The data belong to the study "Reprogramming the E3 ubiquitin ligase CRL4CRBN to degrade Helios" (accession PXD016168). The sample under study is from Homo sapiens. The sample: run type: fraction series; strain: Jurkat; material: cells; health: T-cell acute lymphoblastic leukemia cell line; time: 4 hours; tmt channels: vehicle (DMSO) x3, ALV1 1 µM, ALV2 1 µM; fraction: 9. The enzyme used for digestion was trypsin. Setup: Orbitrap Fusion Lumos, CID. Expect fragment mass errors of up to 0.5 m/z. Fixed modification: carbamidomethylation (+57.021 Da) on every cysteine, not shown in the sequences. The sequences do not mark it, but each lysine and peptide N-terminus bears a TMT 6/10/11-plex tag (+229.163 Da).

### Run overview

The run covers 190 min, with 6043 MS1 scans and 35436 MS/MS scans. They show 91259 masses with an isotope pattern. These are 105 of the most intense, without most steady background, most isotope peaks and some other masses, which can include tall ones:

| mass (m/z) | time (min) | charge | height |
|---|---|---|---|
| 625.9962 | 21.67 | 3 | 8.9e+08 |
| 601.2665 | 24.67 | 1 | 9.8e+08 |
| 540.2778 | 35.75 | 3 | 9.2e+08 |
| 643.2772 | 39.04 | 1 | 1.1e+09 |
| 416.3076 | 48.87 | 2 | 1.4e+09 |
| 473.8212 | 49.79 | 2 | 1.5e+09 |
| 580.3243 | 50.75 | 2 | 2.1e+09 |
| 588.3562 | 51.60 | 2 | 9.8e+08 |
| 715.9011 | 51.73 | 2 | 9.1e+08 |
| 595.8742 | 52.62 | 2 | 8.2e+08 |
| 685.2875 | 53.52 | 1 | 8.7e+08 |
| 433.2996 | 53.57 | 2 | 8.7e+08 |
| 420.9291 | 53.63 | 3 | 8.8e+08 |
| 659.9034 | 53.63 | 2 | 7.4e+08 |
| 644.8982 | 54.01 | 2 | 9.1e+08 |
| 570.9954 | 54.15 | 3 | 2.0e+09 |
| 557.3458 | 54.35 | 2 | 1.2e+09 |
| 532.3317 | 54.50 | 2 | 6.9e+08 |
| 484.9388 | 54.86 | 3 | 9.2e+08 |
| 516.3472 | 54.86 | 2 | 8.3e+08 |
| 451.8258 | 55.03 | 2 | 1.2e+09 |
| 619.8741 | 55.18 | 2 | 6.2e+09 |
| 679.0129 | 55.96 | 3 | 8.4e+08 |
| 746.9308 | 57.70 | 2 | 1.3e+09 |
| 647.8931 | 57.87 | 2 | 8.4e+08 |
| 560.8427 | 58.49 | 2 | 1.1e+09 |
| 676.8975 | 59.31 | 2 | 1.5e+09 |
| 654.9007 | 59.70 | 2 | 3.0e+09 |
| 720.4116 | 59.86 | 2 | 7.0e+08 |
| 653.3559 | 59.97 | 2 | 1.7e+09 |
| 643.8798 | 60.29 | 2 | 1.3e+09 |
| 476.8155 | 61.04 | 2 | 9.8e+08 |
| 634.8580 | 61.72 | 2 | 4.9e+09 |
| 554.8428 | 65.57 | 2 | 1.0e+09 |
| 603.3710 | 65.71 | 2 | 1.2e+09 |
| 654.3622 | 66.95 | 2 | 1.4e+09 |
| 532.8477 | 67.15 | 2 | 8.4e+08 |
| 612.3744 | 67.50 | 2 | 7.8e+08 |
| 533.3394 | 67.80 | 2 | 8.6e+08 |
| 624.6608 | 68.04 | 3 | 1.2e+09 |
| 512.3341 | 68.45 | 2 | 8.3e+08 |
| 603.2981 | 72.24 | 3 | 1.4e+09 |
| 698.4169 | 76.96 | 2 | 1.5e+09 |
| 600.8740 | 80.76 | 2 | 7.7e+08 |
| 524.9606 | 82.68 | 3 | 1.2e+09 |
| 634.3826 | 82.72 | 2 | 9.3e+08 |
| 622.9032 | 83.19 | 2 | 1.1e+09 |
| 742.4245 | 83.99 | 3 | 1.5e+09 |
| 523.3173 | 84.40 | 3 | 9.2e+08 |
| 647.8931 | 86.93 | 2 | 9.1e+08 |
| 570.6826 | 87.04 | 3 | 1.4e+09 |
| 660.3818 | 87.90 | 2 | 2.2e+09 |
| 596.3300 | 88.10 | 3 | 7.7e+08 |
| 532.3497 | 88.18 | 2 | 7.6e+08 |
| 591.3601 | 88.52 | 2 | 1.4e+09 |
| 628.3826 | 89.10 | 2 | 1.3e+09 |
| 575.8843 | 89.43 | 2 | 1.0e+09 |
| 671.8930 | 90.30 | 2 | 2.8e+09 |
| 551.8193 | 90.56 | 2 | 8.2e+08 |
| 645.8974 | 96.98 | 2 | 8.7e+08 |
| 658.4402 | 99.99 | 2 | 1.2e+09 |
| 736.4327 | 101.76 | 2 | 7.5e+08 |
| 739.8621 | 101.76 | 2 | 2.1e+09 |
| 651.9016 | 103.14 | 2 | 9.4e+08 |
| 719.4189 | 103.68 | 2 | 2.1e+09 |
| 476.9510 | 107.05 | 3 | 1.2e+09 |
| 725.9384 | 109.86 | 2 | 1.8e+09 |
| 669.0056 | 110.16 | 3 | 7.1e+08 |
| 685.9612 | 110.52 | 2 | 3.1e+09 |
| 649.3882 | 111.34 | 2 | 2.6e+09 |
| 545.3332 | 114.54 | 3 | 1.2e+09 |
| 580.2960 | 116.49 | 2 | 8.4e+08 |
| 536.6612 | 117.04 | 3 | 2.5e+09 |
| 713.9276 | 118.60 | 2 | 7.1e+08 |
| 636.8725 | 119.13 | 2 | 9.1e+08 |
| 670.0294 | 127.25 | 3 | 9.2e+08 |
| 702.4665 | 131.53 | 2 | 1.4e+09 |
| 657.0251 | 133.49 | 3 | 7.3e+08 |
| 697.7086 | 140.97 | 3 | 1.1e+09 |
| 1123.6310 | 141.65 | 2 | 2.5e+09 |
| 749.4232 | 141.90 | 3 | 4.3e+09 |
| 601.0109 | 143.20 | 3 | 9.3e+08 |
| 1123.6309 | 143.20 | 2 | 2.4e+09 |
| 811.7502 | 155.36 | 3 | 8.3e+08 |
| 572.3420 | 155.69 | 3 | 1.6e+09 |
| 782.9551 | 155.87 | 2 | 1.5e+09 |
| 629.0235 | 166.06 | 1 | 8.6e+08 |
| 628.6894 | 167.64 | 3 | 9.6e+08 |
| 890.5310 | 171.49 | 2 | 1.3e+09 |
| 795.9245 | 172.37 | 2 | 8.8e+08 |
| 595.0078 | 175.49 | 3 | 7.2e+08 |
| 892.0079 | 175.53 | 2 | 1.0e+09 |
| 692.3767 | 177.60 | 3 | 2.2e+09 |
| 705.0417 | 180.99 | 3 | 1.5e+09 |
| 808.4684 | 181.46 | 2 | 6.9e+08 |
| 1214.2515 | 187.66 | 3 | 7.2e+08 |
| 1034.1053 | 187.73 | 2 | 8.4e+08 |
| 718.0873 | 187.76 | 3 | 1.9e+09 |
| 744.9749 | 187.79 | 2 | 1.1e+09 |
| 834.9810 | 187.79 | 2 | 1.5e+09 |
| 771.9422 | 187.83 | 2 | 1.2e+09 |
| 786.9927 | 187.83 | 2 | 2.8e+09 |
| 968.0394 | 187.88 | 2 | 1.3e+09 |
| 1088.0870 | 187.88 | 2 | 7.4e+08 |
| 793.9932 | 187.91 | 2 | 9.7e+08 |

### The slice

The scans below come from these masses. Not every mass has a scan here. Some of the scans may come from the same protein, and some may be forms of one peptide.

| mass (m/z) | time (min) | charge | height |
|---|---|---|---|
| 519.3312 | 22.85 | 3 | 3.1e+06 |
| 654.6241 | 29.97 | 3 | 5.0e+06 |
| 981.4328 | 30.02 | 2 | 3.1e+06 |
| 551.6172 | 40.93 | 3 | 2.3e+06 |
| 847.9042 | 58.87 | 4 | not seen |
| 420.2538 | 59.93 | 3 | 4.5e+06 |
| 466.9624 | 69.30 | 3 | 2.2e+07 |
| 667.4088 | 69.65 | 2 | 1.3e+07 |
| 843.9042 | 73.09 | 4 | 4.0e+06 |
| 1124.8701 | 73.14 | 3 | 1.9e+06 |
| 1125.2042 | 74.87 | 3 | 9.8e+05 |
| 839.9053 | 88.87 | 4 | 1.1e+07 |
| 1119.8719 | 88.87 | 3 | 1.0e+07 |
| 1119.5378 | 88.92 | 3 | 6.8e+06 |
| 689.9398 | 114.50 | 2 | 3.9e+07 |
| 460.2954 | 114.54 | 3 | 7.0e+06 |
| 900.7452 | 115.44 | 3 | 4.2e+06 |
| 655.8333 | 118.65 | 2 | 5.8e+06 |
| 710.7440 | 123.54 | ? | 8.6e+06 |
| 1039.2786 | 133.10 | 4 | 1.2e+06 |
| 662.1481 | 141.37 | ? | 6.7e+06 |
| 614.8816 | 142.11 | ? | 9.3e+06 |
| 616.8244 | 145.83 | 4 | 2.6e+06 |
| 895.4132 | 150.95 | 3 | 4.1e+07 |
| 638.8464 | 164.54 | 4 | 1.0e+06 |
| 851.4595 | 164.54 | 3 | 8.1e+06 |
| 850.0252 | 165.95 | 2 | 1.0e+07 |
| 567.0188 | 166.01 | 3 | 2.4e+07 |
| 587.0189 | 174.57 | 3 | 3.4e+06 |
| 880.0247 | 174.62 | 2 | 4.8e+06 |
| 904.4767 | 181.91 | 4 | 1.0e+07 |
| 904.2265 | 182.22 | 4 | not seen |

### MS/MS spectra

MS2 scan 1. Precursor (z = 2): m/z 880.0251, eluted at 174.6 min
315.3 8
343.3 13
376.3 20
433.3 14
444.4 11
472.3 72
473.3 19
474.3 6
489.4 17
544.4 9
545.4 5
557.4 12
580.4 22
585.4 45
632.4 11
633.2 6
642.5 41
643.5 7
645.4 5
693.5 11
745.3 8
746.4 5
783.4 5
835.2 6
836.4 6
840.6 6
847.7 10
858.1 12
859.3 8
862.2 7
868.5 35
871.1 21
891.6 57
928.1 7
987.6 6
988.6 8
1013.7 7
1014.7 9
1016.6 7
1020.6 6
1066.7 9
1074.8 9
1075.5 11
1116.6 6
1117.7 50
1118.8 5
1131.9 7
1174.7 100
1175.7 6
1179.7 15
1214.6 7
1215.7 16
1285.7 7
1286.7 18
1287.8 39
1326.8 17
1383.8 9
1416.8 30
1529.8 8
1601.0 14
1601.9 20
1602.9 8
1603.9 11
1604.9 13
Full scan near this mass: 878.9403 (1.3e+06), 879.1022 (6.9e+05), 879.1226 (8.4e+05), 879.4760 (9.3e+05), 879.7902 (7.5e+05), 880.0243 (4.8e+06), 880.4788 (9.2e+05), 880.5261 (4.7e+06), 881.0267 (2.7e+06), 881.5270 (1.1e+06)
Suggested sequence: IEIGPEPTLFGK
Certainty: 0.99
Source protein: Phosphatidylinositide phosphatase SAC2 (INPP5F, Q9Y2H2)
Fragment ions: 315.3 is a1, 343.3 is b1, 376.3 is y1, 433.3 is y2, 444.4 is a2, 472.3 is b2, 473.3 is b2 isotope, 557.4 is a3, 580.4 is y3, 585.4 is b3, 642.5 is b4, 643.5 is b4 isotope, 693.5 is y4, 840.6 is a6, 868.5 is b6, 871.1 is precursor-H2O²⁺, 891.6 is y6, 1020.6 is y7, 1066.7 is b8, 1117.7 is y8, 1118.8 is y8 isotope, 1174.7 is y9, 1175.7 is y9 isotope, 1179.7 is b9, 1287.8 is y10, 1326.8 is b10, 1383.8 is b11, 1416.8 is y11

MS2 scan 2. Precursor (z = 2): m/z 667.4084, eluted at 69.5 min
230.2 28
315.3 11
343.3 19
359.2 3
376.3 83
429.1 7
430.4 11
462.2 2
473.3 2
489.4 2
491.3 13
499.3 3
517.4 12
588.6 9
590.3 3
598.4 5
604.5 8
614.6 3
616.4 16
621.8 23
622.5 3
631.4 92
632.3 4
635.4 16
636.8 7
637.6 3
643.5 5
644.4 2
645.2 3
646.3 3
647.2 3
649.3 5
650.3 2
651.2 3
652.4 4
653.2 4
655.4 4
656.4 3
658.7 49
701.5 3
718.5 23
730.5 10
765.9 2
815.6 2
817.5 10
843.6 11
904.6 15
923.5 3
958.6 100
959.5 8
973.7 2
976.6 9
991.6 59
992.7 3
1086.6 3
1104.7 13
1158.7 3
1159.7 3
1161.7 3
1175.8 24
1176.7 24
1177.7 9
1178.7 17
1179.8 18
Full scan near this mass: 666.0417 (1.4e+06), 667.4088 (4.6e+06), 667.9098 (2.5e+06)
Suggested sequence: ISSVNLDK
Certainty: 0.99
Source protein: Coiled-coil domain-containing protein 152 (CCDC152, Q4G0S7)
Fragment ions: 315.3 is a1, 343.3 is b1, 359.2 is y1-NH3, 376.3 is y1, 430.4 is b2, 473.3 is y2-H2O, 489.4 is a3, 491.3 is y2, 499.3 is b3-H2O, 517.4 is b3, 598.4 is b4-H2O, 604.5 is y3, 616.4 is b4, 658.7 is precursor-H2O²⁺, 701.5 is y4-NH3, 718.5 is y4, 730.5 is b5, 815.6 is a6, 817.5 is y5, 843.6 is b6, 904.6 is y6, 958.6 is b7, 959.5 is b7 isotope, 973.7 is y7-H2O, 991.6 is y7, 992.7 is y7 isotope

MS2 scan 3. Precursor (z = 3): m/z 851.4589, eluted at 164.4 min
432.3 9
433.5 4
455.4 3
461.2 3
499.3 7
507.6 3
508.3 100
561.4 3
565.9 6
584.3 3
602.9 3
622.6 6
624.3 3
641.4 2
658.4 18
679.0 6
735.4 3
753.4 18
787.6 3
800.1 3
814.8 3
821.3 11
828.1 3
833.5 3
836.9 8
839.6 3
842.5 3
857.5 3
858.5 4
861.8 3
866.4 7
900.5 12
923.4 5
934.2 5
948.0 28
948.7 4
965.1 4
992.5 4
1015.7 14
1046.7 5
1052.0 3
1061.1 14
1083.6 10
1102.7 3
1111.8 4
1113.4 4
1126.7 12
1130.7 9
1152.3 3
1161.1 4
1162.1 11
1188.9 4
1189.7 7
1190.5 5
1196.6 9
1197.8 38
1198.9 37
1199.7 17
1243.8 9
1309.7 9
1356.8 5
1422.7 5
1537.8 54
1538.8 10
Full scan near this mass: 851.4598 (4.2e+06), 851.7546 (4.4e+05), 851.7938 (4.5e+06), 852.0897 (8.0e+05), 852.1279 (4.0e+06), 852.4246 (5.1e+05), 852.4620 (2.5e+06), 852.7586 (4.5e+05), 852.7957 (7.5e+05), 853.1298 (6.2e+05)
Suggested sequence: ACYELGCLLLDKPETVGR
Certainty: 0.99
Source protein: Tetratricopeptide repeat protein 39C (TTC39C, Q8N584)
Fragment ions: 432.3 is y4, 461.2 is b2, 508.3 is y7²⁺, 561.4 is y5, 565.9 is y8²⁺, 622.6 is y9²⁺, 624.3 is b3, 641.4 is y6-NH3, 658.4 is y6, 679.0 is y10²⁺, 753.4 is b4, 866.4 is b5, 900.5 is y14²⁺, 923.4 is b6, 948.0 is b12²⁺, 965.1 is y15²⁺, 1015.7 is y7, 1046.7 is y16²⁺, 1061.1 is b14²⁺, 1083.6 is b7, 1111.8 is b15²⁺, 1126.7 is y17²⁺, 1130.7 is y8, 1161.1 is b16²⁺, 1189.7 is b17²⁺, 1196.6 is b8, 1243.8 is y9, 1309.7 is b9, 1356.8 is y10, 1422.7 is b10, 1537.8 is b11, 1538.8 is b11 isotope

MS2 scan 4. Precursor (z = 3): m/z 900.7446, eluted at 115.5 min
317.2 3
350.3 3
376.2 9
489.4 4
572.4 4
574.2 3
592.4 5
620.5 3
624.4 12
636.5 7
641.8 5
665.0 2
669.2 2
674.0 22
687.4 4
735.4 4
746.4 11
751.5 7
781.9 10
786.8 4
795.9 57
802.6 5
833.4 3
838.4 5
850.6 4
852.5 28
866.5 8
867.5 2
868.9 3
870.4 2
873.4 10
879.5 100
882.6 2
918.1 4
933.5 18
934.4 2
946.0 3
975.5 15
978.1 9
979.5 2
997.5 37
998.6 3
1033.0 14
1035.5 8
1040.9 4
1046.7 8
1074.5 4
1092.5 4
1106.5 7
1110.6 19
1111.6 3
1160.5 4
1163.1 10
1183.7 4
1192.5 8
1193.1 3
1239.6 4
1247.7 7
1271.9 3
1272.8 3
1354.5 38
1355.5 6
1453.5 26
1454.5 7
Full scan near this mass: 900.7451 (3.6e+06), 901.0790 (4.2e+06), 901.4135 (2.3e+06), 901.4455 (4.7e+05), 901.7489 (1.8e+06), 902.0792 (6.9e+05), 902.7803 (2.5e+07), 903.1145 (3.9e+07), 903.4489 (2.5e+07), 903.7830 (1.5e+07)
Suggested sequence: SPCGDCEGFDVHIMDDM(+15.99)IK
Certainty: 0.99
Source protein: Protein arginine N-methyltransferase 7 (PRMT7, Q9NVM4)
Fragment ions: 317.2 is b1, 376.2 is y1, 489.4 is y2, 574.2 is b3, 620.5 is b9²⁺, 624.4 is y8²⁺, 636.5 is y3, 674.0 is y9²⁺, 746.4 is b5, 751.5 is y4, 786.8 is b12-H2O²⁺, 795.9 is b12²⁺, 833.4 is y12²⁺, 852.5 is b13²⁺, 866.5 is y5, 867.5 is y5 isotope, 918.1 is b14²⁺, 975.5 is b15²⁺, 978.1 is y14²⁺, 979.5 is y6-H2O, 997.5 is y6, 998.6 is y6 isotope, 1033.0 is b16²⁺, 1035.5 is b7 or y15²⁺, 1074.5 is b8-H2O, 1092.5 is b8, 1106.5 is b17²⁺, 1110.6 is y7, 1111.6 is y7 isotope, 1163.1 is b18²⁺, 1192.5 is y18²⁺, 1239.6 is b9, 1247.7 is y8, 1354.5 is b10, 1355.5 is b10 isotope, 1453.5 is b11, 1454.5 is b11 isotope

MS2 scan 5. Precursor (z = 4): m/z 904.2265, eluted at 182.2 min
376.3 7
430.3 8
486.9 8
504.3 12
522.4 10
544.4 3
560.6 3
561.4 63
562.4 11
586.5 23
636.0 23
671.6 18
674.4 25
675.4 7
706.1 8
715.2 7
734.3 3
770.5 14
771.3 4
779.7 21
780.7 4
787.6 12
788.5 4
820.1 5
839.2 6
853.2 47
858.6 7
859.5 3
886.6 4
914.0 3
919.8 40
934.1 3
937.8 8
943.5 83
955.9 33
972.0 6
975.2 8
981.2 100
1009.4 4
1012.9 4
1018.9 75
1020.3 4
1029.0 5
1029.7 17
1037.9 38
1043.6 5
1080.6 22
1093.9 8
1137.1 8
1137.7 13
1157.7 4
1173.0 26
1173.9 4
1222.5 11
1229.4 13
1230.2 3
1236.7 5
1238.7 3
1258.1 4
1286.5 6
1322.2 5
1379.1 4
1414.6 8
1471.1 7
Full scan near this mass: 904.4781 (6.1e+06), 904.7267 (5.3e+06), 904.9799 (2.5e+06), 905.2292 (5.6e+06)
Suggested sequence: ETFHDIAQVASEFPGAQHYVGGNAALIGQK
Certainty: 0.99
Source protein: ADP-dependent glucokinase (ADPGK, Q9BRR6)
Fragment ions: 376.3 is y1, 486.9 is b6²⁺, 504.3 is y2, 522.4 is b7²⁺ or y8²⁺, 544.4 is y3-NH3, 561.4 is y3, 562.4 is y3 isotope, 586.5 is b8²⁺, 636.0 is b9²⁺, 671.6 is b10²⁺, 674.4 is y4, 675.4 is y4 isotope, 770.5 is y5-NH3 or b12-H2O²⁺, 779.7 is b12²⁺, 787.6 is y5, 788.5 is y5 isotope, 853.2 is b13²⁺, 858.6 is y6, 919.8 is b24³⁺, 943.5 is b25³⁺, 955.9 is y17²⁺, 981.2 is b26³⁺, 1018.9 is b27³⁺, 1029.0 is y18²⁺, 1037.9 is b28³⁺, 1080.6 is b29³⁺ or y29-NH3³⁺, 1093.9 is y19²⁺, 1137.1 is y20²⁺, 1157.7 is y10, 1173.0 is y21²⁺, 1222.5 is y22²⁺, 1229.4 is b20²⁺, 1238.7 is y11-H2O

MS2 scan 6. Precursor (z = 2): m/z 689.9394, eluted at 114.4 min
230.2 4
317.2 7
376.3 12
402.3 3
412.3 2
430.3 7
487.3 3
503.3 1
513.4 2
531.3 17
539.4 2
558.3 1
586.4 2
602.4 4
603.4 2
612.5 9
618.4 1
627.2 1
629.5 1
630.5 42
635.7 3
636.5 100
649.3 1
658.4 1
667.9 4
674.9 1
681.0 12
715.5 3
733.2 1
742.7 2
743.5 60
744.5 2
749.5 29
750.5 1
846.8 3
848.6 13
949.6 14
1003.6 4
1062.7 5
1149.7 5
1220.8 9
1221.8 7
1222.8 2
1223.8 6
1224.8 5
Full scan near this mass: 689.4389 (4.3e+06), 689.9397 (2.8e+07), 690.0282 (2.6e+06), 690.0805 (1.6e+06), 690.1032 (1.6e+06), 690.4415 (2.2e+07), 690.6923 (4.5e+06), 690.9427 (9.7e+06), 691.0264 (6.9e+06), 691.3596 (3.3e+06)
Suggested sequence: SLTVIPYK
Certainty: 0.99
Source protein: Nucleolar protein 11 (NOL11, Q9H8H0)
Fragment ions: 317.2 is b1, 376.3 is y1, 402.3 is a2, 412.3 is b2-H2O, 430.3 is b2, 503.3 is a3, 513.4 is b3-H2O, 531.3 is b3, 539.4 is y2, 602.4 is a4, 612.5 is b4-H2O, 618.4 is y3-H2O, 630.5 is b4, 636.5 is y3, 681.0 is precursor-H2O²⁺, 715.5 is a5, 743.5 is b5, 744.5 is b5 isotope, 749.5 is y4, 750.5 is y4 isotope, 848.6 is y5, 949.6 is y6, 1003.6 is b7, 1062.7 is y7

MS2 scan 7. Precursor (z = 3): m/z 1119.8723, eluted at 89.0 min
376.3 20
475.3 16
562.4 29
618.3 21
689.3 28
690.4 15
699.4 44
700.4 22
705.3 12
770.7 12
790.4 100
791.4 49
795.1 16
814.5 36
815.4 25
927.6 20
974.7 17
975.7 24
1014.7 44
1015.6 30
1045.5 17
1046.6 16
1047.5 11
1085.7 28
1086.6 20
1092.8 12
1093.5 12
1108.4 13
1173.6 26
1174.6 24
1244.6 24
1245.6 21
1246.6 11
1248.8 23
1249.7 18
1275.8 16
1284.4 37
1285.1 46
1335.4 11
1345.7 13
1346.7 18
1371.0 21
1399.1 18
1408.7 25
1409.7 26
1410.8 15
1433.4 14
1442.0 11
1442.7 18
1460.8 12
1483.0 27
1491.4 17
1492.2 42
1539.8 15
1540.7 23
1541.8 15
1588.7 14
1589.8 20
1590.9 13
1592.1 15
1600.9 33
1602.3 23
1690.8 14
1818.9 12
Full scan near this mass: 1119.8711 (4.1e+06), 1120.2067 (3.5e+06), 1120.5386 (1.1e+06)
Suggested sequence: MQEATPSAQATNETQMCYASLDHSVK as its M+1 isotope
Certainty: 0.60
Other contenders: MQEATPSAQATN(+0.98)ETQMCYASLDHSVK (0.25); MQEATPSAQ(+0.98)ATNETQMCYASLDHSVK (0.05)
Either deamidation, or the instrument picked a heavier isotope.
Source protein: T-cell receptor-associated transmembrane adapter 1 (TRAT1, Q6PIZ9)
Fragment ions (best match): 376.3 is y1, 475.3 is y2, 562.4 is y3, 618.3 is b3, 689.3 is b4, 690.4 is b4 isotope, 699.4 is y4, 700.4 is y4 isotope, 705.3 is y16³⁺ or y10²⁺, 790.4 is b5, 791.4 is b5 isotope, 795.1 is b13²⁺ or y19³⁺, 814.5 is y5, 815.4 is y5 isotope, 927.6 is y6, 1014.7 is y7, 1015.6 is y7 isotope, 1045.5 is b8, 1085.7 is y8, 1086.6 is y8 isotope, 1092.8 is y17²⁺, 1173.6 is b9, 1174.6 is b9 isotope, 1244.6 is b10, 1245.6 is b10 isotope, 1248.8 is y9, 1249.7 is y9 isotope, 1284.4 is y21²⁺, 1345.7 is b11, 1408.7 is y10, 1409.7 is y10 isotope, 1442.0 is b24²⁺, 1442.7 is b12-NH3, 1491.4 is b25²⁺, 1539.8 is y11, 1588.7 is b13

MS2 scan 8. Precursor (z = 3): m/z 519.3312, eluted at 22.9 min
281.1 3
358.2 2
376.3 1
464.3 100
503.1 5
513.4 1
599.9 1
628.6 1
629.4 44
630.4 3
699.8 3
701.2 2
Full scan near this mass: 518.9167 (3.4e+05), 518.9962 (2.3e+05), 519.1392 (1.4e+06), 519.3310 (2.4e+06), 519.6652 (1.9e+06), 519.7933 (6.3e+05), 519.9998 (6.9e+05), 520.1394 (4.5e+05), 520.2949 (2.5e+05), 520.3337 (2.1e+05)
Suggested sequence: QKPDPGVK
Certainty: 0.90
Source protein: G patch domain-containing protein 1 (GPATCH1, Q9BRR8)
Fragment ions: 376.3 is y1, 464.3 is b4²⁺, 629.4 is y4, 630.4 is y4 isotope

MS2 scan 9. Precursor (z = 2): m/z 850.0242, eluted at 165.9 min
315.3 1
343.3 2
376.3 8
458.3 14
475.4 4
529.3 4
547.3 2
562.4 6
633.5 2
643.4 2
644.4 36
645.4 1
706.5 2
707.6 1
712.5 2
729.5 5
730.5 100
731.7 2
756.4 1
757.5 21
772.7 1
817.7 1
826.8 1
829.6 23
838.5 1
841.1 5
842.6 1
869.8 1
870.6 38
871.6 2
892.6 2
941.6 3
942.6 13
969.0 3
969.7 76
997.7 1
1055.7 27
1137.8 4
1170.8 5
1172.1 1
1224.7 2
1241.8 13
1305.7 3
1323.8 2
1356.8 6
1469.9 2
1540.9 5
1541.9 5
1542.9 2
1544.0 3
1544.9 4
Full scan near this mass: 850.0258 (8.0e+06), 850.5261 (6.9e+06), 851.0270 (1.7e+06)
Suggested sequence: LDADLLVPASVK
Certainty: 0.99
Source protein: PH-interacting protein (PHIP, Q8WWQ0)
Fragment ions: 315.3 is a1, 343.3 is b1, 376.3 is y1, 458.3 is b2, 475.4 is y2, 529.3 is b3, 562.4 is y3, 633.5 is y4, 644.4 is b4, 645.4 is b4 isotope, 712.5 is y5-H2O, 729.5 is a5, 730.5 is y5, 731.7 is y5 isotope, 757.5 is b5, 829.6 is y6, 841.1 is precursor-H2O²⁺, 870.6 is b6, 871.6 is b6 isotope, 941.6 is a7, 942.6 is y7, 969.7 is b7, 1055.7 is y8, 1137.8 is b9, 1170.8 is y9, 1241.8 is y10, 1305.7 is b11-H2O, 1323.8 is b11, 1356.8 is y11

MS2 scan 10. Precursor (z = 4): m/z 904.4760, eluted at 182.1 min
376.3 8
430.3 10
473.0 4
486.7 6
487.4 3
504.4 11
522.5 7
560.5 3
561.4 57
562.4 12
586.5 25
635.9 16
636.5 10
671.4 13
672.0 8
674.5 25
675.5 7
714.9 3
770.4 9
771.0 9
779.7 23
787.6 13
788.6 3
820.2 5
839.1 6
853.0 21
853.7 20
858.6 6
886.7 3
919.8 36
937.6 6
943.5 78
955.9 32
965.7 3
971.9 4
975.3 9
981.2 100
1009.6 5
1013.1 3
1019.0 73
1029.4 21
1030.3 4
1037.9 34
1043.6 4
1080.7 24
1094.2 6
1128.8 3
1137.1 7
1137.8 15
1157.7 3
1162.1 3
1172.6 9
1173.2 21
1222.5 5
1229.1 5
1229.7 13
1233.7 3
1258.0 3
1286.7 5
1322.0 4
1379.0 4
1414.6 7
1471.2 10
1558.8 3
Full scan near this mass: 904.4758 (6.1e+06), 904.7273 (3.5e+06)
Suggested sequence: ETFHDIAQVASEFPGAQHYVGGNAALIGQK as its M+1 isotope
Certainty: 0.45
Other contenders: ETFHDIAQVASEFPGAQ(+0.98)HYVGGNAALIGQK (0.30); ETFHDIAQVASEFPGAQHYVGGN(+0.98)AALIGQK (0.10)
Source protein: ADP-dependent glucokinase (ADPGK, Q9BRR6)
Fragment ions (best match): 376.3 is y1, 486.7 is b6²⁺, 504.4 is y2, 561.4 is y3, 562.4 is y3 isotope, 586.5 is b8²⁺, 635.9 is b9²⁺, 671.4 is b10²⁺, 674.5 is y4, 675.5 is y4 isotope, 714.9 is b11²⁺, 779.7 is b12²⁺, 787.6 is y5, 788.6 is y5 isotope, 853.0 is b13²⁺, 858.6 is y6, 919.8 is b24³⁺, 943.5 is b25³⁺, 955.9 is y17²⁺, 965.7 is b16²⁺, 981.2 is b26³⁺, 1019.0 is b27³⁺, 1029.4 is y18²⁺ or b17²⁺, 1037.9 is b28³⁺, 1137.1 is y20²⁺, 1157.7 is y10, 1172.6 is y21²⁺, 1222.5 is y22²⁺, 1229.1 is b20²⁺, 1258.0 is b21²⁺, 1322.0 is y24²⁺, 1414.6 is b25²⁺, 1471.2 is b26²⁺

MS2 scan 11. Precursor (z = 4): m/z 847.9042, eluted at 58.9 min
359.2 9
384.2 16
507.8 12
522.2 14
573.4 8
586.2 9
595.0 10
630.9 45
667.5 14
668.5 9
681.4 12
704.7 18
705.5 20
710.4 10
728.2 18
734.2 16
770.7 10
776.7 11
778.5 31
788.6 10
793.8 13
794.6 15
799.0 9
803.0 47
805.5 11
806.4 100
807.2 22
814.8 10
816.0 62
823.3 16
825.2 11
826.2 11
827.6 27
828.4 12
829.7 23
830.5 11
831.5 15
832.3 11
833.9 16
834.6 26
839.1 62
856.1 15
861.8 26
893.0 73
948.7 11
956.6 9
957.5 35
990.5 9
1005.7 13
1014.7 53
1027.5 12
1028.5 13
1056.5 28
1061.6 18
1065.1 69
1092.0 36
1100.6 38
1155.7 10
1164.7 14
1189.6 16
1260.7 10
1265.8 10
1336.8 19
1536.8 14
Suggested sequence: M(+15.99)QEATPSAQATNETQM(+15.99)CYASLDHSVK
Certainty: 0.99
Source protein: T-cell receptor-associated transmembrane adapter 1 (TRAT1, Q6PIZ9)
Fragment ions: 630.9 is b10²⁺, 705.5 is b4, 734.2 is y17³⁺, 778.5 is y11²⁺ or a5, 803.0 is b13²⁺, 806.4 is b5, 807.2 is b5 isotope, 814.8 is y5, 829.7 is y20³⁺, 893.0 is y13²⁺, 957.5 is y14²⁺, 990.5 is b7, 1005.7 is y15-H2O²⁺, 1014.7 is y7, 1061.6 is b8, 1065.1 is y16²⁺, 1100.6 is y17²⁺, 1164.7 is y18²⁺, 1189.6 is b9, 1260.7 is b10, 1336.8 is b22-H2O²⁺

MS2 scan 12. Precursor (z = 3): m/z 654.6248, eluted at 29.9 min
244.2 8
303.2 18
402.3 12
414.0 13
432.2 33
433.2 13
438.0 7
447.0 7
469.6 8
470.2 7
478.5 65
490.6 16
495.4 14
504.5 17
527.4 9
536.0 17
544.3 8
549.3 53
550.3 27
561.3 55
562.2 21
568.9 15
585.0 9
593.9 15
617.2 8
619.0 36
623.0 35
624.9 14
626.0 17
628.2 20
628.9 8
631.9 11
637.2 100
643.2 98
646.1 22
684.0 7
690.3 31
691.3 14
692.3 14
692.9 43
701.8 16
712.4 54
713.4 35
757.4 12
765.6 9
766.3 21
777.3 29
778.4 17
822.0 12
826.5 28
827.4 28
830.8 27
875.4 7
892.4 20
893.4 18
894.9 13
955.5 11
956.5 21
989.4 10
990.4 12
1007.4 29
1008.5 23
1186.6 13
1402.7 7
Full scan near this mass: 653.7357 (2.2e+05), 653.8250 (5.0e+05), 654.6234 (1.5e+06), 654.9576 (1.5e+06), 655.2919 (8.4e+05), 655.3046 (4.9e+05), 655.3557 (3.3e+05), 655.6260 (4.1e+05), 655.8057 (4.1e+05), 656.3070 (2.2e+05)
Suggested sequence: TAFYNEDDSEEEQR
Certainty: 0.99
Source protein: PH-interacting protein (PHIP, Q8WWQ0)
Fragment ions: 303.2 is y2, 402.3 is b2, 432.2 is y3, 433.2 is y3 isotope, 447.0 is y7²⁺, 495.4 is y8-H2O²⁺, 504.5 is y8²⁺, 536.0 is b7²⁺, 544.3 is y4-NH3, 549.3 is b3, 561.3 is y4, 562.2 is y4 isotope, 568.9 is y9²⁺, 626.0 is y10²⁺, 637.2 is b9²⁺, 690.3 is y5, 691.3 is y5 isotope, 692.3 is b10-H2O²⁺, 712.4 is b4, 777.3 is y6, 778.4 is y6 isotope, 826.5 is b5, 830.8 is b12²⁺, 875.4 is y7-NH3, 892.4 is y7, 955.5 is b6, 989.4 is y8-H2O, 990.4 is y8-NH3, 1007.4 is y8, 1008.5 is y8 isotope

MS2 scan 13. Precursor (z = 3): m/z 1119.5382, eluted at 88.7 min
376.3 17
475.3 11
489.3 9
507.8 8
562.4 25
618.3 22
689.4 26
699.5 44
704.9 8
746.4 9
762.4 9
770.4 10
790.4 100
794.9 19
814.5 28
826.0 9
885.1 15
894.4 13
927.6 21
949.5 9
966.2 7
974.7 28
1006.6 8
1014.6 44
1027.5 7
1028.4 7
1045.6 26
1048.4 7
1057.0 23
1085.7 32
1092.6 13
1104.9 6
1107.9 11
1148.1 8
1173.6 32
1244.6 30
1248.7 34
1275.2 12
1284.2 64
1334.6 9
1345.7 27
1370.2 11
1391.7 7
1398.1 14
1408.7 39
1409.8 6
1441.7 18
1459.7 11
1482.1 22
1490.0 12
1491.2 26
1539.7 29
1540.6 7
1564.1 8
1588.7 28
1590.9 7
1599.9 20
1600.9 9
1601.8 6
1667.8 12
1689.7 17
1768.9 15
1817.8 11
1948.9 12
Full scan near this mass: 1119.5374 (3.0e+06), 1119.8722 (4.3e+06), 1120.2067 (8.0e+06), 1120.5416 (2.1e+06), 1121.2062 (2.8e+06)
Suggested sequence: MQEATPSAQATNETQMCYASLDHSVK
Certainty: 0.99
Source protein: T-cell receptor-associated transmembrane adapter 1 (TRAT1, Q6PIZ9)
Fragment ions: 376.3 is y1, 475.3 is y2, 489.3 is b2, 507.8 is y7²⁺, 562.4 is y3, 618.3 is b3, 689.4 is b4, 699.5 is y4, 704.9 is y10²⁺, 770.4 is y11²⁺, 790.4 is b5, 794.9 is b13²⁺, 814.5 is y5, 885.1 is y13²⁺, 927.6 is y6, 949.5 is y14²⁺, 966.2 is b16-H2O²⁺, 1006.6 is y15²⁺, 1014.6 is y7, 1027.5 is b8-H2O, 1028.4 is b8-NH3, 1045.6 is b8, 1057.0 is y16²⁺, 1085.7 is y8, 1092.6 is y17²⁺, 1173.6 is b9, 1244.6 is b10, 1248.7 is y9, 1275.2 is y21-H2O²⁺, 1284.2 is y21²⁺, 1334.6 is y22²⁺, 1345.7 is b11, 1370.2 is y23²⁺, 1391.7 is y10-NH3, 1398.1 is b23²⁺, 1408.7 is y10, 1409.8 is y10 isotope, 1441.7 is b24²⁺ or b12-H2O, 1459.7 is b12, 1482.1 is b25-H2O²⁺, 1491.2 is b25²⁺, 1539.7 is y11, 1540.6 is y11 isotope, 1588.7 is b13, 1667.8 is y12, 1689.7 is b14, 1768.9 is y13, 1817.8 is b15, 1948.9 is b16

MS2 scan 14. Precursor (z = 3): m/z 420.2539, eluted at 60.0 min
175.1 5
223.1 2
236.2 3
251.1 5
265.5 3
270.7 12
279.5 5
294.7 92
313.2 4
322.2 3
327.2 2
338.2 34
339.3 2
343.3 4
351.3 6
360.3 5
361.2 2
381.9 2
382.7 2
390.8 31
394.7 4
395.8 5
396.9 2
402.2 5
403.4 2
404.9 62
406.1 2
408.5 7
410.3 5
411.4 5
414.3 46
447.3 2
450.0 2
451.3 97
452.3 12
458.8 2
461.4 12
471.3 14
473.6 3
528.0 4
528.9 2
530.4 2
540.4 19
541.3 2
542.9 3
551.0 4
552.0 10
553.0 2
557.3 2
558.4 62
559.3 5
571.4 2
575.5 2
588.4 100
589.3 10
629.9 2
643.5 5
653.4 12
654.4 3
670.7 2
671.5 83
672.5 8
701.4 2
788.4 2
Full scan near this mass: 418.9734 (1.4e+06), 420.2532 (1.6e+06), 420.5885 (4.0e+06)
Suggested sequence: LQSLHLYR
Certainty: 0.99
Source protein: Reticulon-4 receptor-like 2 (RTN4RL2, Q86UN3)
Fragment ions: 175.1 is y1, 294.7 is y4²⁺, 338.2 is y2, 343.3 is b1, 351.3 is y5²⁺, 394.7 is y6²⁺, 404.9 is b5²⁺, 414.3 is precursor-H2O³⁺, 451.3 is y3, 452.3 is y3 isotope, 458.8 is y7²⁺, 461.4 is b6²⁺, 471.3 is b2, 540.4 is b3-H2O, 541.3 is b3-H2O isotope, 542.9 is b7²⁺, 558.4 is b3, 559.3 is b3 isotope, 588.4 is y4, 589.3 is y4 isotope, 653.4 is b4-H2O, 671.5 is b4, 672.5 is b4 isotope, 701.4 is y5, 788.4 is y6

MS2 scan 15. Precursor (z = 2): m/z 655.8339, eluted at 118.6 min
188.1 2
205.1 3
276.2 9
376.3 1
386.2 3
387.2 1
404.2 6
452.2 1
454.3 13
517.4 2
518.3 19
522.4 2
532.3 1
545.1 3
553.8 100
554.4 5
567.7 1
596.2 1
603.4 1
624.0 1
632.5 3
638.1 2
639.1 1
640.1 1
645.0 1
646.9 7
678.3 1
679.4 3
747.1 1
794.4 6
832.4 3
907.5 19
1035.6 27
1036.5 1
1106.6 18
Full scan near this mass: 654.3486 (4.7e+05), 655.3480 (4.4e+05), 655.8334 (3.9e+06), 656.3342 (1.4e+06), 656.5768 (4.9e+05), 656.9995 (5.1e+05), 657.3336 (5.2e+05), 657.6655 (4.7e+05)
Suggested sequence: AQSYDIQAW
Certainty: 0.99
Source protein: PH-interacting protein (PHIP, Q8WWQ0)
Fragment ions: 205.1 is y1, 276.2 is y2, 386.2 is y3-H2O, 404.2 is y3, 632.5 is y5, 646.9 is precursor-H2O²⁺, 679.4 is b4, 794.4 is b5, 907.5 is b6, 1035.6 is b7, 1036.5 is b7 isotope, 1106.6 is b8

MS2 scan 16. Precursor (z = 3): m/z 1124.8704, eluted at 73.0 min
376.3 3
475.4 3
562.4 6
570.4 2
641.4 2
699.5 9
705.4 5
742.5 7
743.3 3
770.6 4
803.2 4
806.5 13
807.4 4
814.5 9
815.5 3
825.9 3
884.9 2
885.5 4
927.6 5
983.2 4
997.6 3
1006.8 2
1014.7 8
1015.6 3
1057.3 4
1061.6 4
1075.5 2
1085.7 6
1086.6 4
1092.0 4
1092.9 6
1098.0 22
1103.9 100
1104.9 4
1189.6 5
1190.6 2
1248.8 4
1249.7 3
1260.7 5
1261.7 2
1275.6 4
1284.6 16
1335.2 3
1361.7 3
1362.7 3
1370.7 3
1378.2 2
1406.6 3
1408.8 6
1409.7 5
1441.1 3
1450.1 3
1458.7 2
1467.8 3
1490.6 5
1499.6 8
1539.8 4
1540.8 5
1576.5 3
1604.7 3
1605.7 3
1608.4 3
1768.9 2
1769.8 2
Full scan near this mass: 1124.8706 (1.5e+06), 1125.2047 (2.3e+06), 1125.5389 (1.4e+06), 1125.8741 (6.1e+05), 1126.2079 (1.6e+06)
Against scan 11, the neutral mass is about 16.00 Da lighter. Recurring here: scan 11's b4, b5, b8, b9, b10, y5 and y7. Moved by the same mass, divided by the ion's charge: that scan's y13²⁺ to 884.9, y16²⁺ to 1057.3.
Suggested sequence: M(+15.99)QEATPSAQATNETQMCYASLDHSVK
Certainty: 0.99
Source protein: T-cell receptor-associated transmembrane adapter 1 (TRAT1, Q6PIZ9)
Fragment ions: 376.3 is y1, 475.4 is y2, 562.4 is y3, 699.5 is y4, 705.4 is b4, 770.6 is y11²⁺, 806.5 is b5, 807.4 is b5 isotope, 814.5 is y5, 815.5 is y5 isotope, 884.9 is y13²⁺, 927.6 is y6, 983.2 is b16²⁺, 1014.7 is y7, 1015.6 is y7 isotope, 1057.3 is y16²⁺, 1061.6 is b8, 1085.7 is y8, 1086.6 is y8 isotope, 1189.6 is b9, 1190.6 is b9 isotope, 1248.8 is y9, 1249.7 is y9 isotope, 1260.7 is b10, 1261.7 is b10 isotope, 1284.6 is y21²⁺, 1361.7 is b11, 1362.7 is b11 isotope, 1408.8 is y10, 1409.7 is y10 isotope, 1499.6 is b25²⁺, 1539.8 is y11, 1604.7 is b13, 1605.7 is b13 isotope, 1768.9 is y13, 1769.8 is y13 isotope

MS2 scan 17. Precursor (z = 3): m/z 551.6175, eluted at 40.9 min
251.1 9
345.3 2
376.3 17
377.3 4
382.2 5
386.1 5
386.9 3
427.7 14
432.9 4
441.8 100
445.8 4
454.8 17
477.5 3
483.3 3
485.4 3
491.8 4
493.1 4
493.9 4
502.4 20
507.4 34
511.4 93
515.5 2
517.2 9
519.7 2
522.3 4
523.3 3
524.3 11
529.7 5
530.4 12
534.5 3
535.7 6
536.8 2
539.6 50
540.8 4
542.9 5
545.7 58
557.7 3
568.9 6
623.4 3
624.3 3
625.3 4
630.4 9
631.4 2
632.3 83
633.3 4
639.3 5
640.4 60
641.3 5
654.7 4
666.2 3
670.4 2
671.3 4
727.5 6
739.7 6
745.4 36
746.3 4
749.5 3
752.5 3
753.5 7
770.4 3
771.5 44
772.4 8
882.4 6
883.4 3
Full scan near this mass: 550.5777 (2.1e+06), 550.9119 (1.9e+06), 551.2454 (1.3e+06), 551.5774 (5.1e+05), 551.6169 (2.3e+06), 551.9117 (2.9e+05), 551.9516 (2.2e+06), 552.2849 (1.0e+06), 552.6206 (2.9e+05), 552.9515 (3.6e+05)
Suggested sequence: DGN(+0.98)DLHMTYK
Certainty: 0.95
Source protein: DnaJ homolog subfamily A member 2 (DNAJA2, O60884)
Fragment ions: 345.3 is b1, 376.3 is y1, 377.3 is y1 isotope, 441.8 is b6²⁺, 454.8 is y5²⁺, 502.4 is y6-H2O²⁺, 507.4 is b7²⁺, 511.4 is y6²⁺, 517.2 is b3, 522.3 is y2-NH3, 545.7 is precursor-H2O³⁺, 557.7 is b8²⁺, 568.9 is y7²⁺, 623.4 is y3-NH3, 630.4 is b9-H2O²⁺, 632.3 is b4, 633.3 is b4 isotope, 639.3 is b9²⁺, 640.4 is y3, 641.3 is y3 isotope, 745.4 is b5, 746.3 is b5 isotope, 753.5 is y4-H2O, 771.5 is y4, 772.4 is y4 isotope, 882.4 is b6, 883.4 is b6 isotope

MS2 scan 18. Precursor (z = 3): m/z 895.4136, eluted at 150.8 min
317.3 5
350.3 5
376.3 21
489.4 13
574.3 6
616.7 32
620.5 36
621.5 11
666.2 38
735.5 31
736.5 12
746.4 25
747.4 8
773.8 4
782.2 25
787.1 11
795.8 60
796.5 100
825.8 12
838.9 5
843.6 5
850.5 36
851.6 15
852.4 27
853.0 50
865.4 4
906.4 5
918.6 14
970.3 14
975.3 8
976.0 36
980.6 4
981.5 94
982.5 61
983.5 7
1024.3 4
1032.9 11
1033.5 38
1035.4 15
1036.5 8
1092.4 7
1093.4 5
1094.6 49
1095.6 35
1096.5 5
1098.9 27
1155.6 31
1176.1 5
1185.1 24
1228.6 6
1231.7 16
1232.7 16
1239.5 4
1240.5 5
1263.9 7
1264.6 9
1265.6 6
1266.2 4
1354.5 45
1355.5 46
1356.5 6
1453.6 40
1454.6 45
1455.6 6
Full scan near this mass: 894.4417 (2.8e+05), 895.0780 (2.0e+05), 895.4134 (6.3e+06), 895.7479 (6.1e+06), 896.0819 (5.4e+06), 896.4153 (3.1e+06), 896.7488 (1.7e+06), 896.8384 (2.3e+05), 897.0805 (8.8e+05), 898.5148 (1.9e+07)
Relative to scan 4, this peptide measures about 15.99 Da lighter. The peaks in common include that scan's b9, b10, b11, b12²⁺, b13²⁺, b16²⁺, y1 and y2. Shifted by that mass, divided by the ion's charge: that scan's b17²⁺ to 1098.9, y3 to 620.5, y4 to 735.5, y5 to 850.5, y6 to 981.5.
Suggested sequence: SPCGDCEGFDVHIMDDMIK
Certainty: 0.99
Source protein: Protein arginine N-methyltransferase 7 (PRMT7, Q9NVM4)
Fragment ions: 317.3 is b1, 376.3 is y1, 489.4 is y2, 574.3 is b3, 616.7 is y8²⁺, 620.5 is y3, 621.5 is y3 isotope, 666.2 is y9²⁺, 735.5 is y4, 736.5 is y4 isotope, 746.4 is b5, 747.4 is b5 isotope, 787.1 is b12-H2O²⁺, 795.8 is b12²⁺, 825.8 is y12²⁺, 843.6 is b13-H2O²⁺, 850.5 is y5, 851.6 is y5 isotope, 852.4 is b13²⁺, 906.4 is b6, 970.3 is y14²⁺, 981.5 is y6, 982.5 is y6 isotope, 1032.9 is b16²⁺, 1035.4 is b7, 1036.5 is b7 isotope, 1092.4 is b8, 1093.4 is b8 isotope, 1094.6 is y7, 1095.6 is y7 isotope, 1098.9 is b17²⁺, 1231.7 is y8, 1232.7 is y8 isotope, 1239.5 is b9, 1354.5 is b10, 1355.5 is b10 isotope, 1453.6 is b11, 1454.6 is b11 isotope

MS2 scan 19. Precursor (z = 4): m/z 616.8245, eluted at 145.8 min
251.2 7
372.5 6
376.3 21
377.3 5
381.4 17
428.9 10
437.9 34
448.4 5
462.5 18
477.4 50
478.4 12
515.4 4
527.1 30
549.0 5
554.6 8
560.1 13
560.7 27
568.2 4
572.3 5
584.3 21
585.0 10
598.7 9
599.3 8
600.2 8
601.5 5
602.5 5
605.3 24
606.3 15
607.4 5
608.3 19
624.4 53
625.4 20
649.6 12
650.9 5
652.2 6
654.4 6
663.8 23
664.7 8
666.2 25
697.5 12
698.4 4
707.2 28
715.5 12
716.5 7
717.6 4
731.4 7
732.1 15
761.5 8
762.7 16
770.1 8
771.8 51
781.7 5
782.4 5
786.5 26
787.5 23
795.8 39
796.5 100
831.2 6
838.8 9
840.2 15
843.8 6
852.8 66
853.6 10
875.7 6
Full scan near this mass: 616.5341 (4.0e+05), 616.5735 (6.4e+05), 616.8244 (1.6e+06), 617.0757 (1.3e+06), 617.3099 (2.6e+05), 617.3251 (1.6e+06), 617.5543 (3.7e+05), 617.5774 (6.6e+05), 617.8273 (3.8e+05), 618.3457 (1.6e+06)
Suggested sequence: WVTVAHEDYMELHFTK
Certainty: 0.99
Source protein: THO complex subunit 5 (THOC5, Q13769)
Fragment ions: 376.3 is y1, 377.3 is y1 isotope, 381.4 is y4²⁺, 437.9 is y5²⁺, 462.5 is b6²⁺, 477.4 is y2, 478.4 is y2 isotope, 515.4 is b2, 527.1 is b7²⁺, 584.3 is b8²⁺ or y12³⁺, 624.4 is y3, 625.4 is y3 isotope, 649.6 is y8²⁺, 666.2 is b9²⁺, 697.5 is b4-H2O or b15³⁺, 707.2 is y9²⁺, 715.5 is b4, 716.5 is b4 isotope, 731.4 is b10²⁺, 761.5 is y4, 771.8 is y10²⁺, 786.5 is b5, 795.8 is b11²⁺, 840.2 is y11²⁺, 852.8 is b12²⁺, 875.7 is y12²⁺

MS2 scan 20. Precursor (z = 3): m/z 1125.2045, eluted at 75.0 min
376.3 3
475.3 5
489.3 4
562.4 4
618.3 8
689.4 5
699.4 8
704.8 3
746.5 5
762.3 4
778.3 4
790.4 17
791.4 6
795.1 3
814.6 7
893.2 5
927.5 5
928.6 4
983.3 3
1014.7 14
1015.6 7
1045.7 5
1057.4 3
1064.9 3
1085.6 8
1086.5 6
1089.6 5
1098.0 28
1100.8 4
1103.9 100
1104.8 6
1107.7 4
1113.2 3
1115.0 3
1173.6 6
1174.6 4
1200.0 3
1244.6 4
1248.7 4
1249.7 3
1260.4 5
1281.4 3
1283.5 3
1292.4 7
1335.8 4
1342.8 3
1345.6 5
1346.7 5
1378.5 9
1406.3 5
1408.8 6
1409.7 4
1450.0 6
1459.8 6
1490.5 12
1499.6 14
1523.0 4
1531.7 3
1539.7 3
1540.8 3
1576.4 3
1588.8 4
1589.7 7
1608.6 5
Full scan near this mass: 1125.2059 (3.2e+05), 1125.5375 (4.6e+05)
Suggested sequence: MQEATPSAQATNETQM(+15.99)CYASLDHSVK as its M+1 isotope
Certainty: 0.99
Source protein: T-cell receptor-associated transmembrane adapter 1 (TRAT1, Q6PIZ9)
Fragment ions: 376.3 is y1, 475.3 is y2, 489.3 is b2, 562.4 is y3, 618.3 is b3, 689.4 is b4, 699.4 is y4, 790.4 is b5, 791.4 is b5 isotope, 814.6 is y5, 893.2 is y13²⁺, 927.5 is y6, 1014.7 is y7 or y15²⁺, 1045.7 is b8, 1064.9 is y16²⁺, 1085.6 is y8, 1086.5 is y8 isotope, 1100.8 is y17²⁺, 1173.6 is b9, 1174.6 is b9 isotope, 1200.0 is y19²⁺, 1244.6 is b10, 1248.7 is y9, 1249.7 is y9 isotope, 1292.4 is y21²⁺, 1342.8 is y22²⁺, 1345.6 is b11, 1346.7 is b11 isotope, 1378.5 is y23²⁺, 1406.3 is b23²⁺, 1408.8 is y10, 1409.7 is y10 isotope, 1459.8 is b12, 1490.5 is b25-H2O²⁺, 1499.6 is b25²⁺, 1588.8 is b13

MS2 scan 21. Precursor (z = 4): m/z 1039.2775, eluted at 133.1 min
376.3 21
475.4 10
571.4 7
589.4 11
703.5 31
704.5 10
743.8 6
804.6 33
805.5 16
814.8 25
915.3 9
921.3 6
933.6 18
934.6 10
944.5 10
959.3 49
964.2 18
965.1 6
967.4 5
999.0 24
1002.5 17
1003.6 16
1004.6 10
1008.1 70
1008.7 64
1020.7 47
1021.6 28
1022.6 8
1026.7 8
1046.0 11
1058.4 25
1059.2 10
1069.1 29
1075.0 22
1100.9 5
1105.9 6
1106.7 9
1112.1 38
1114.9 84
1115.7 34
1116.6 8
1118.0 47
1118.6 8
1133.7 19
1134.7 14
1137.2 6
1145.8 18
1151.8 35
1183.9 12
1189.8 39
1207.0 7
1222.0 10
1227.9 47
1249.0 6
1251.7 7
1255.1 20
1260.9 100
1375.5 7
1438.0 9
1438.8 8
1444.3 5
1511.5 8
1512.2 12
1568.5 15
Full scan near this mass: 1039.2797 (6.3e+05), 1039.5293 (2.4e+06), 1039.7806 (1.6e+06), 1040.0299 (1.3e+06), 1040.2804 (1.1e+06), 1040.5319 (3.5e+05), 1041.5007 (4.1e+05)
Suggested sequence: PEDLEQNNVHPIRDEVLPSSTCNFLSETNNVK
Certainty: 0.99
Source protein: PH-interacting protein (PHIP, Q8WWQ0)
Fragment ions: 376.3 is y1, 475.4 is y2, 571.4 is b3, 589.4 is y3, 703.5 is y4, 704.5 is y4 isotope, 804.6 is y5, 805.5 is y5 isotope, 933.6 is y6, 934.6 is y6 isotope, 964.2 is y15²⁺, 1008.1 is b24³⁺, 1008.7 is b15²⁺, 1020.7 is y7, 1021.6 is y7 isotope, 1046.0 is b25³⁺, 1058.4 is b16²⁺, 1105.9 is b17-H2O²⁺, 1114.9 is b17²⁺ or y27³⁺, 1118.0 is b27³⁺, 1133.7 is y8, 1207.0 is b19²⁺, 1251.7 is b9-NH3, 1375.5 is y22²⁺, 1438.0 is b23²⁺, 1511.5 is b24²⁺

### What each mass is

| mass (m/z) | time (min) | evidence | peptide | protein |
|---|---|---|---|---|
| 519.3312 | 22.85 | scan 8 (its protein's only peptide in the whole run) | QKPDPGVK | GPATCH1 (rests on one peptide) |
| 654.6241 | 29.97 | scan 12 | TAFYNEDDSEEEQR | PHIP |
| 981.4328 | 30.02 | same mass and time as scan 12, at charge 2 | TAFYNEDDSEEEQR | PHIP |
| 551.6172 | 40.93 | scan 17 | DGN(+0.98)DLHMTYK | DNAJA2 |
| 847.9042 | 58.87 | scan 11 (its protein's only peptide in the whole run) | M(+15.99)QEATPSAQATNETQM(+15.99)CYASLDHSVK | TRAT1 (rests on one peptide) |
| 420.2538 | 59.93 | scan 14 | LQSLHLYR | RTN4RL2 |
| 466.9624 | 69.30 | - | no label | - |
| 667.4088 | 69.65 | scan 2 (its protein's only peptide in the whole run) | ISSVNLDK | CCDC152 (rests on one peptide) |
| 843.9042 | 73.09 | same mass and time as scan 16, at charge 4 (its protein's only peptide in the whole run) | M(+15.99)QEATPSAQATNETQMCYASLDHSVK | TRAT1 (rests on one peptide) |
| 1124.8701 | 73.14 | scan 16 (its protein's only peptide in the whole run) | M(+15.99)QEATPSAQATNETQMCYASLDHSVK | TRAT1 (rests on one peptide) |
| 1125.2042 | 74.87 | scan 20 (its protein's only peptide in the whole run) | MQEATPSAQATNETQM(+15.99)CYASLDHSVK as its M+1 isotope | TRAT1 (rests on one peptide) |
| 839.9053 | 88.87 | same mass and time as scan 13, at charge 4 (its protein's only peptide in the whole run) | MQEATPSAQATNETQMCYASLDHSVK | TRAT1 (rests on one peptide) |
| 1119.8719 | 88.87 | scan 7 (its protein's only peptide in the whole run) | MQEATPSAQATNETQMCYASLDHSVK as its M+1 isotope (uncertain) | TRAT1 (rests on one peptide) |
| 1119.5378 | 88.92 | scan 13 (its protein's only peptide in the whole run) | MQEATPSAQATNETQMCYASLDHSVK | TRAT1 (rests on one peptide) |
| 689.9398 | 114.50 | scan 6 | SLTVIPYK | NOL11 |
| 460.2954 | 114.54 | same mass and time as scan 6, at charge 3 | SLTVIPYK | NOL11 |
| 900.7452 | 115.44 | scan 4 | SPCGDCEGFDVHIMDDM(+15.99)IK | PRMT7 |
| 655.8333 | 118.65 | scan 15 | AQSYDIQAW | PHIP |
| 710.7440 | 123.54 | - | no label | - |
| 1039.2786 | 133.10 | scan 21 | PEDLEQNNVHPIRDEVLPSSTCNFLSETNNVK | PHIP |
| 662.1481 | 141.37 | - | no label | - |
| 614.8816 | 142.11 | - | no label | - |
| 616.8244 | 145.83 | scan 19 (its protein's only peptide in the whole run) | WVTVAHEDYMELHFTK | THOC5 (rests on one peptide) |
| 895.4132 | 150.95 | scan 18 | SPCGDCEGFDVHIMDDMIK | PRMT7 |
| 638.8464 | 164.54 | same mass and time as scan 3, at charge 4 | ACYELGCLLLDKPETVGR | TTC39C |
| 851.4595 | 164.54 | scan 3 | ACYELGCLLLDKPETVGR | TTC39C |
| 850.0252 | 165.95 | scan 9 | LDADLLVPASVK | PHIP |
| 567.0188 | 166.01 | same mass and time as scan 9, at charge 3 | LDADLLVPASVK | PHIP |
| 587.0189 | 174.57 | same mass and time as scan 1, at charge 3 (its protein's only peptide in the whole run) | IEIGPEPTLFGK | INPP5F (rests on one peptide) |
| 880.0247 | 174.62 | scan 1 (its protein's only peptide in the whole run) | IEIGPEPTLFGK | INPP5F (rests on one peptide) |
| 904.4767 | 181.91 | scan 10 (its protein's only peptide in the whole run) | ETFHDIAQVASEFPGAQHYVGGNAALIGQK as its M+1 isotope (modification uncertain) | ADPGK (rests on one peptide) |
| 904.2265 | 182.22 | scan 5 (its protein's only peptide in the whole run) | ETFHDIAQVASEFPGAQHYVGGNAALIGQK | ADPGK (rests on one peptide) |

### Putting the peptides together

- Scans 9, 12, 15 and 21: 4 peptides of PH-interacting protein (PHIP, Q8WWQ0). These scans cover residues 1313-1321, 1671-1702, 1725-1736 and 1775-1788 of its 1821 residues.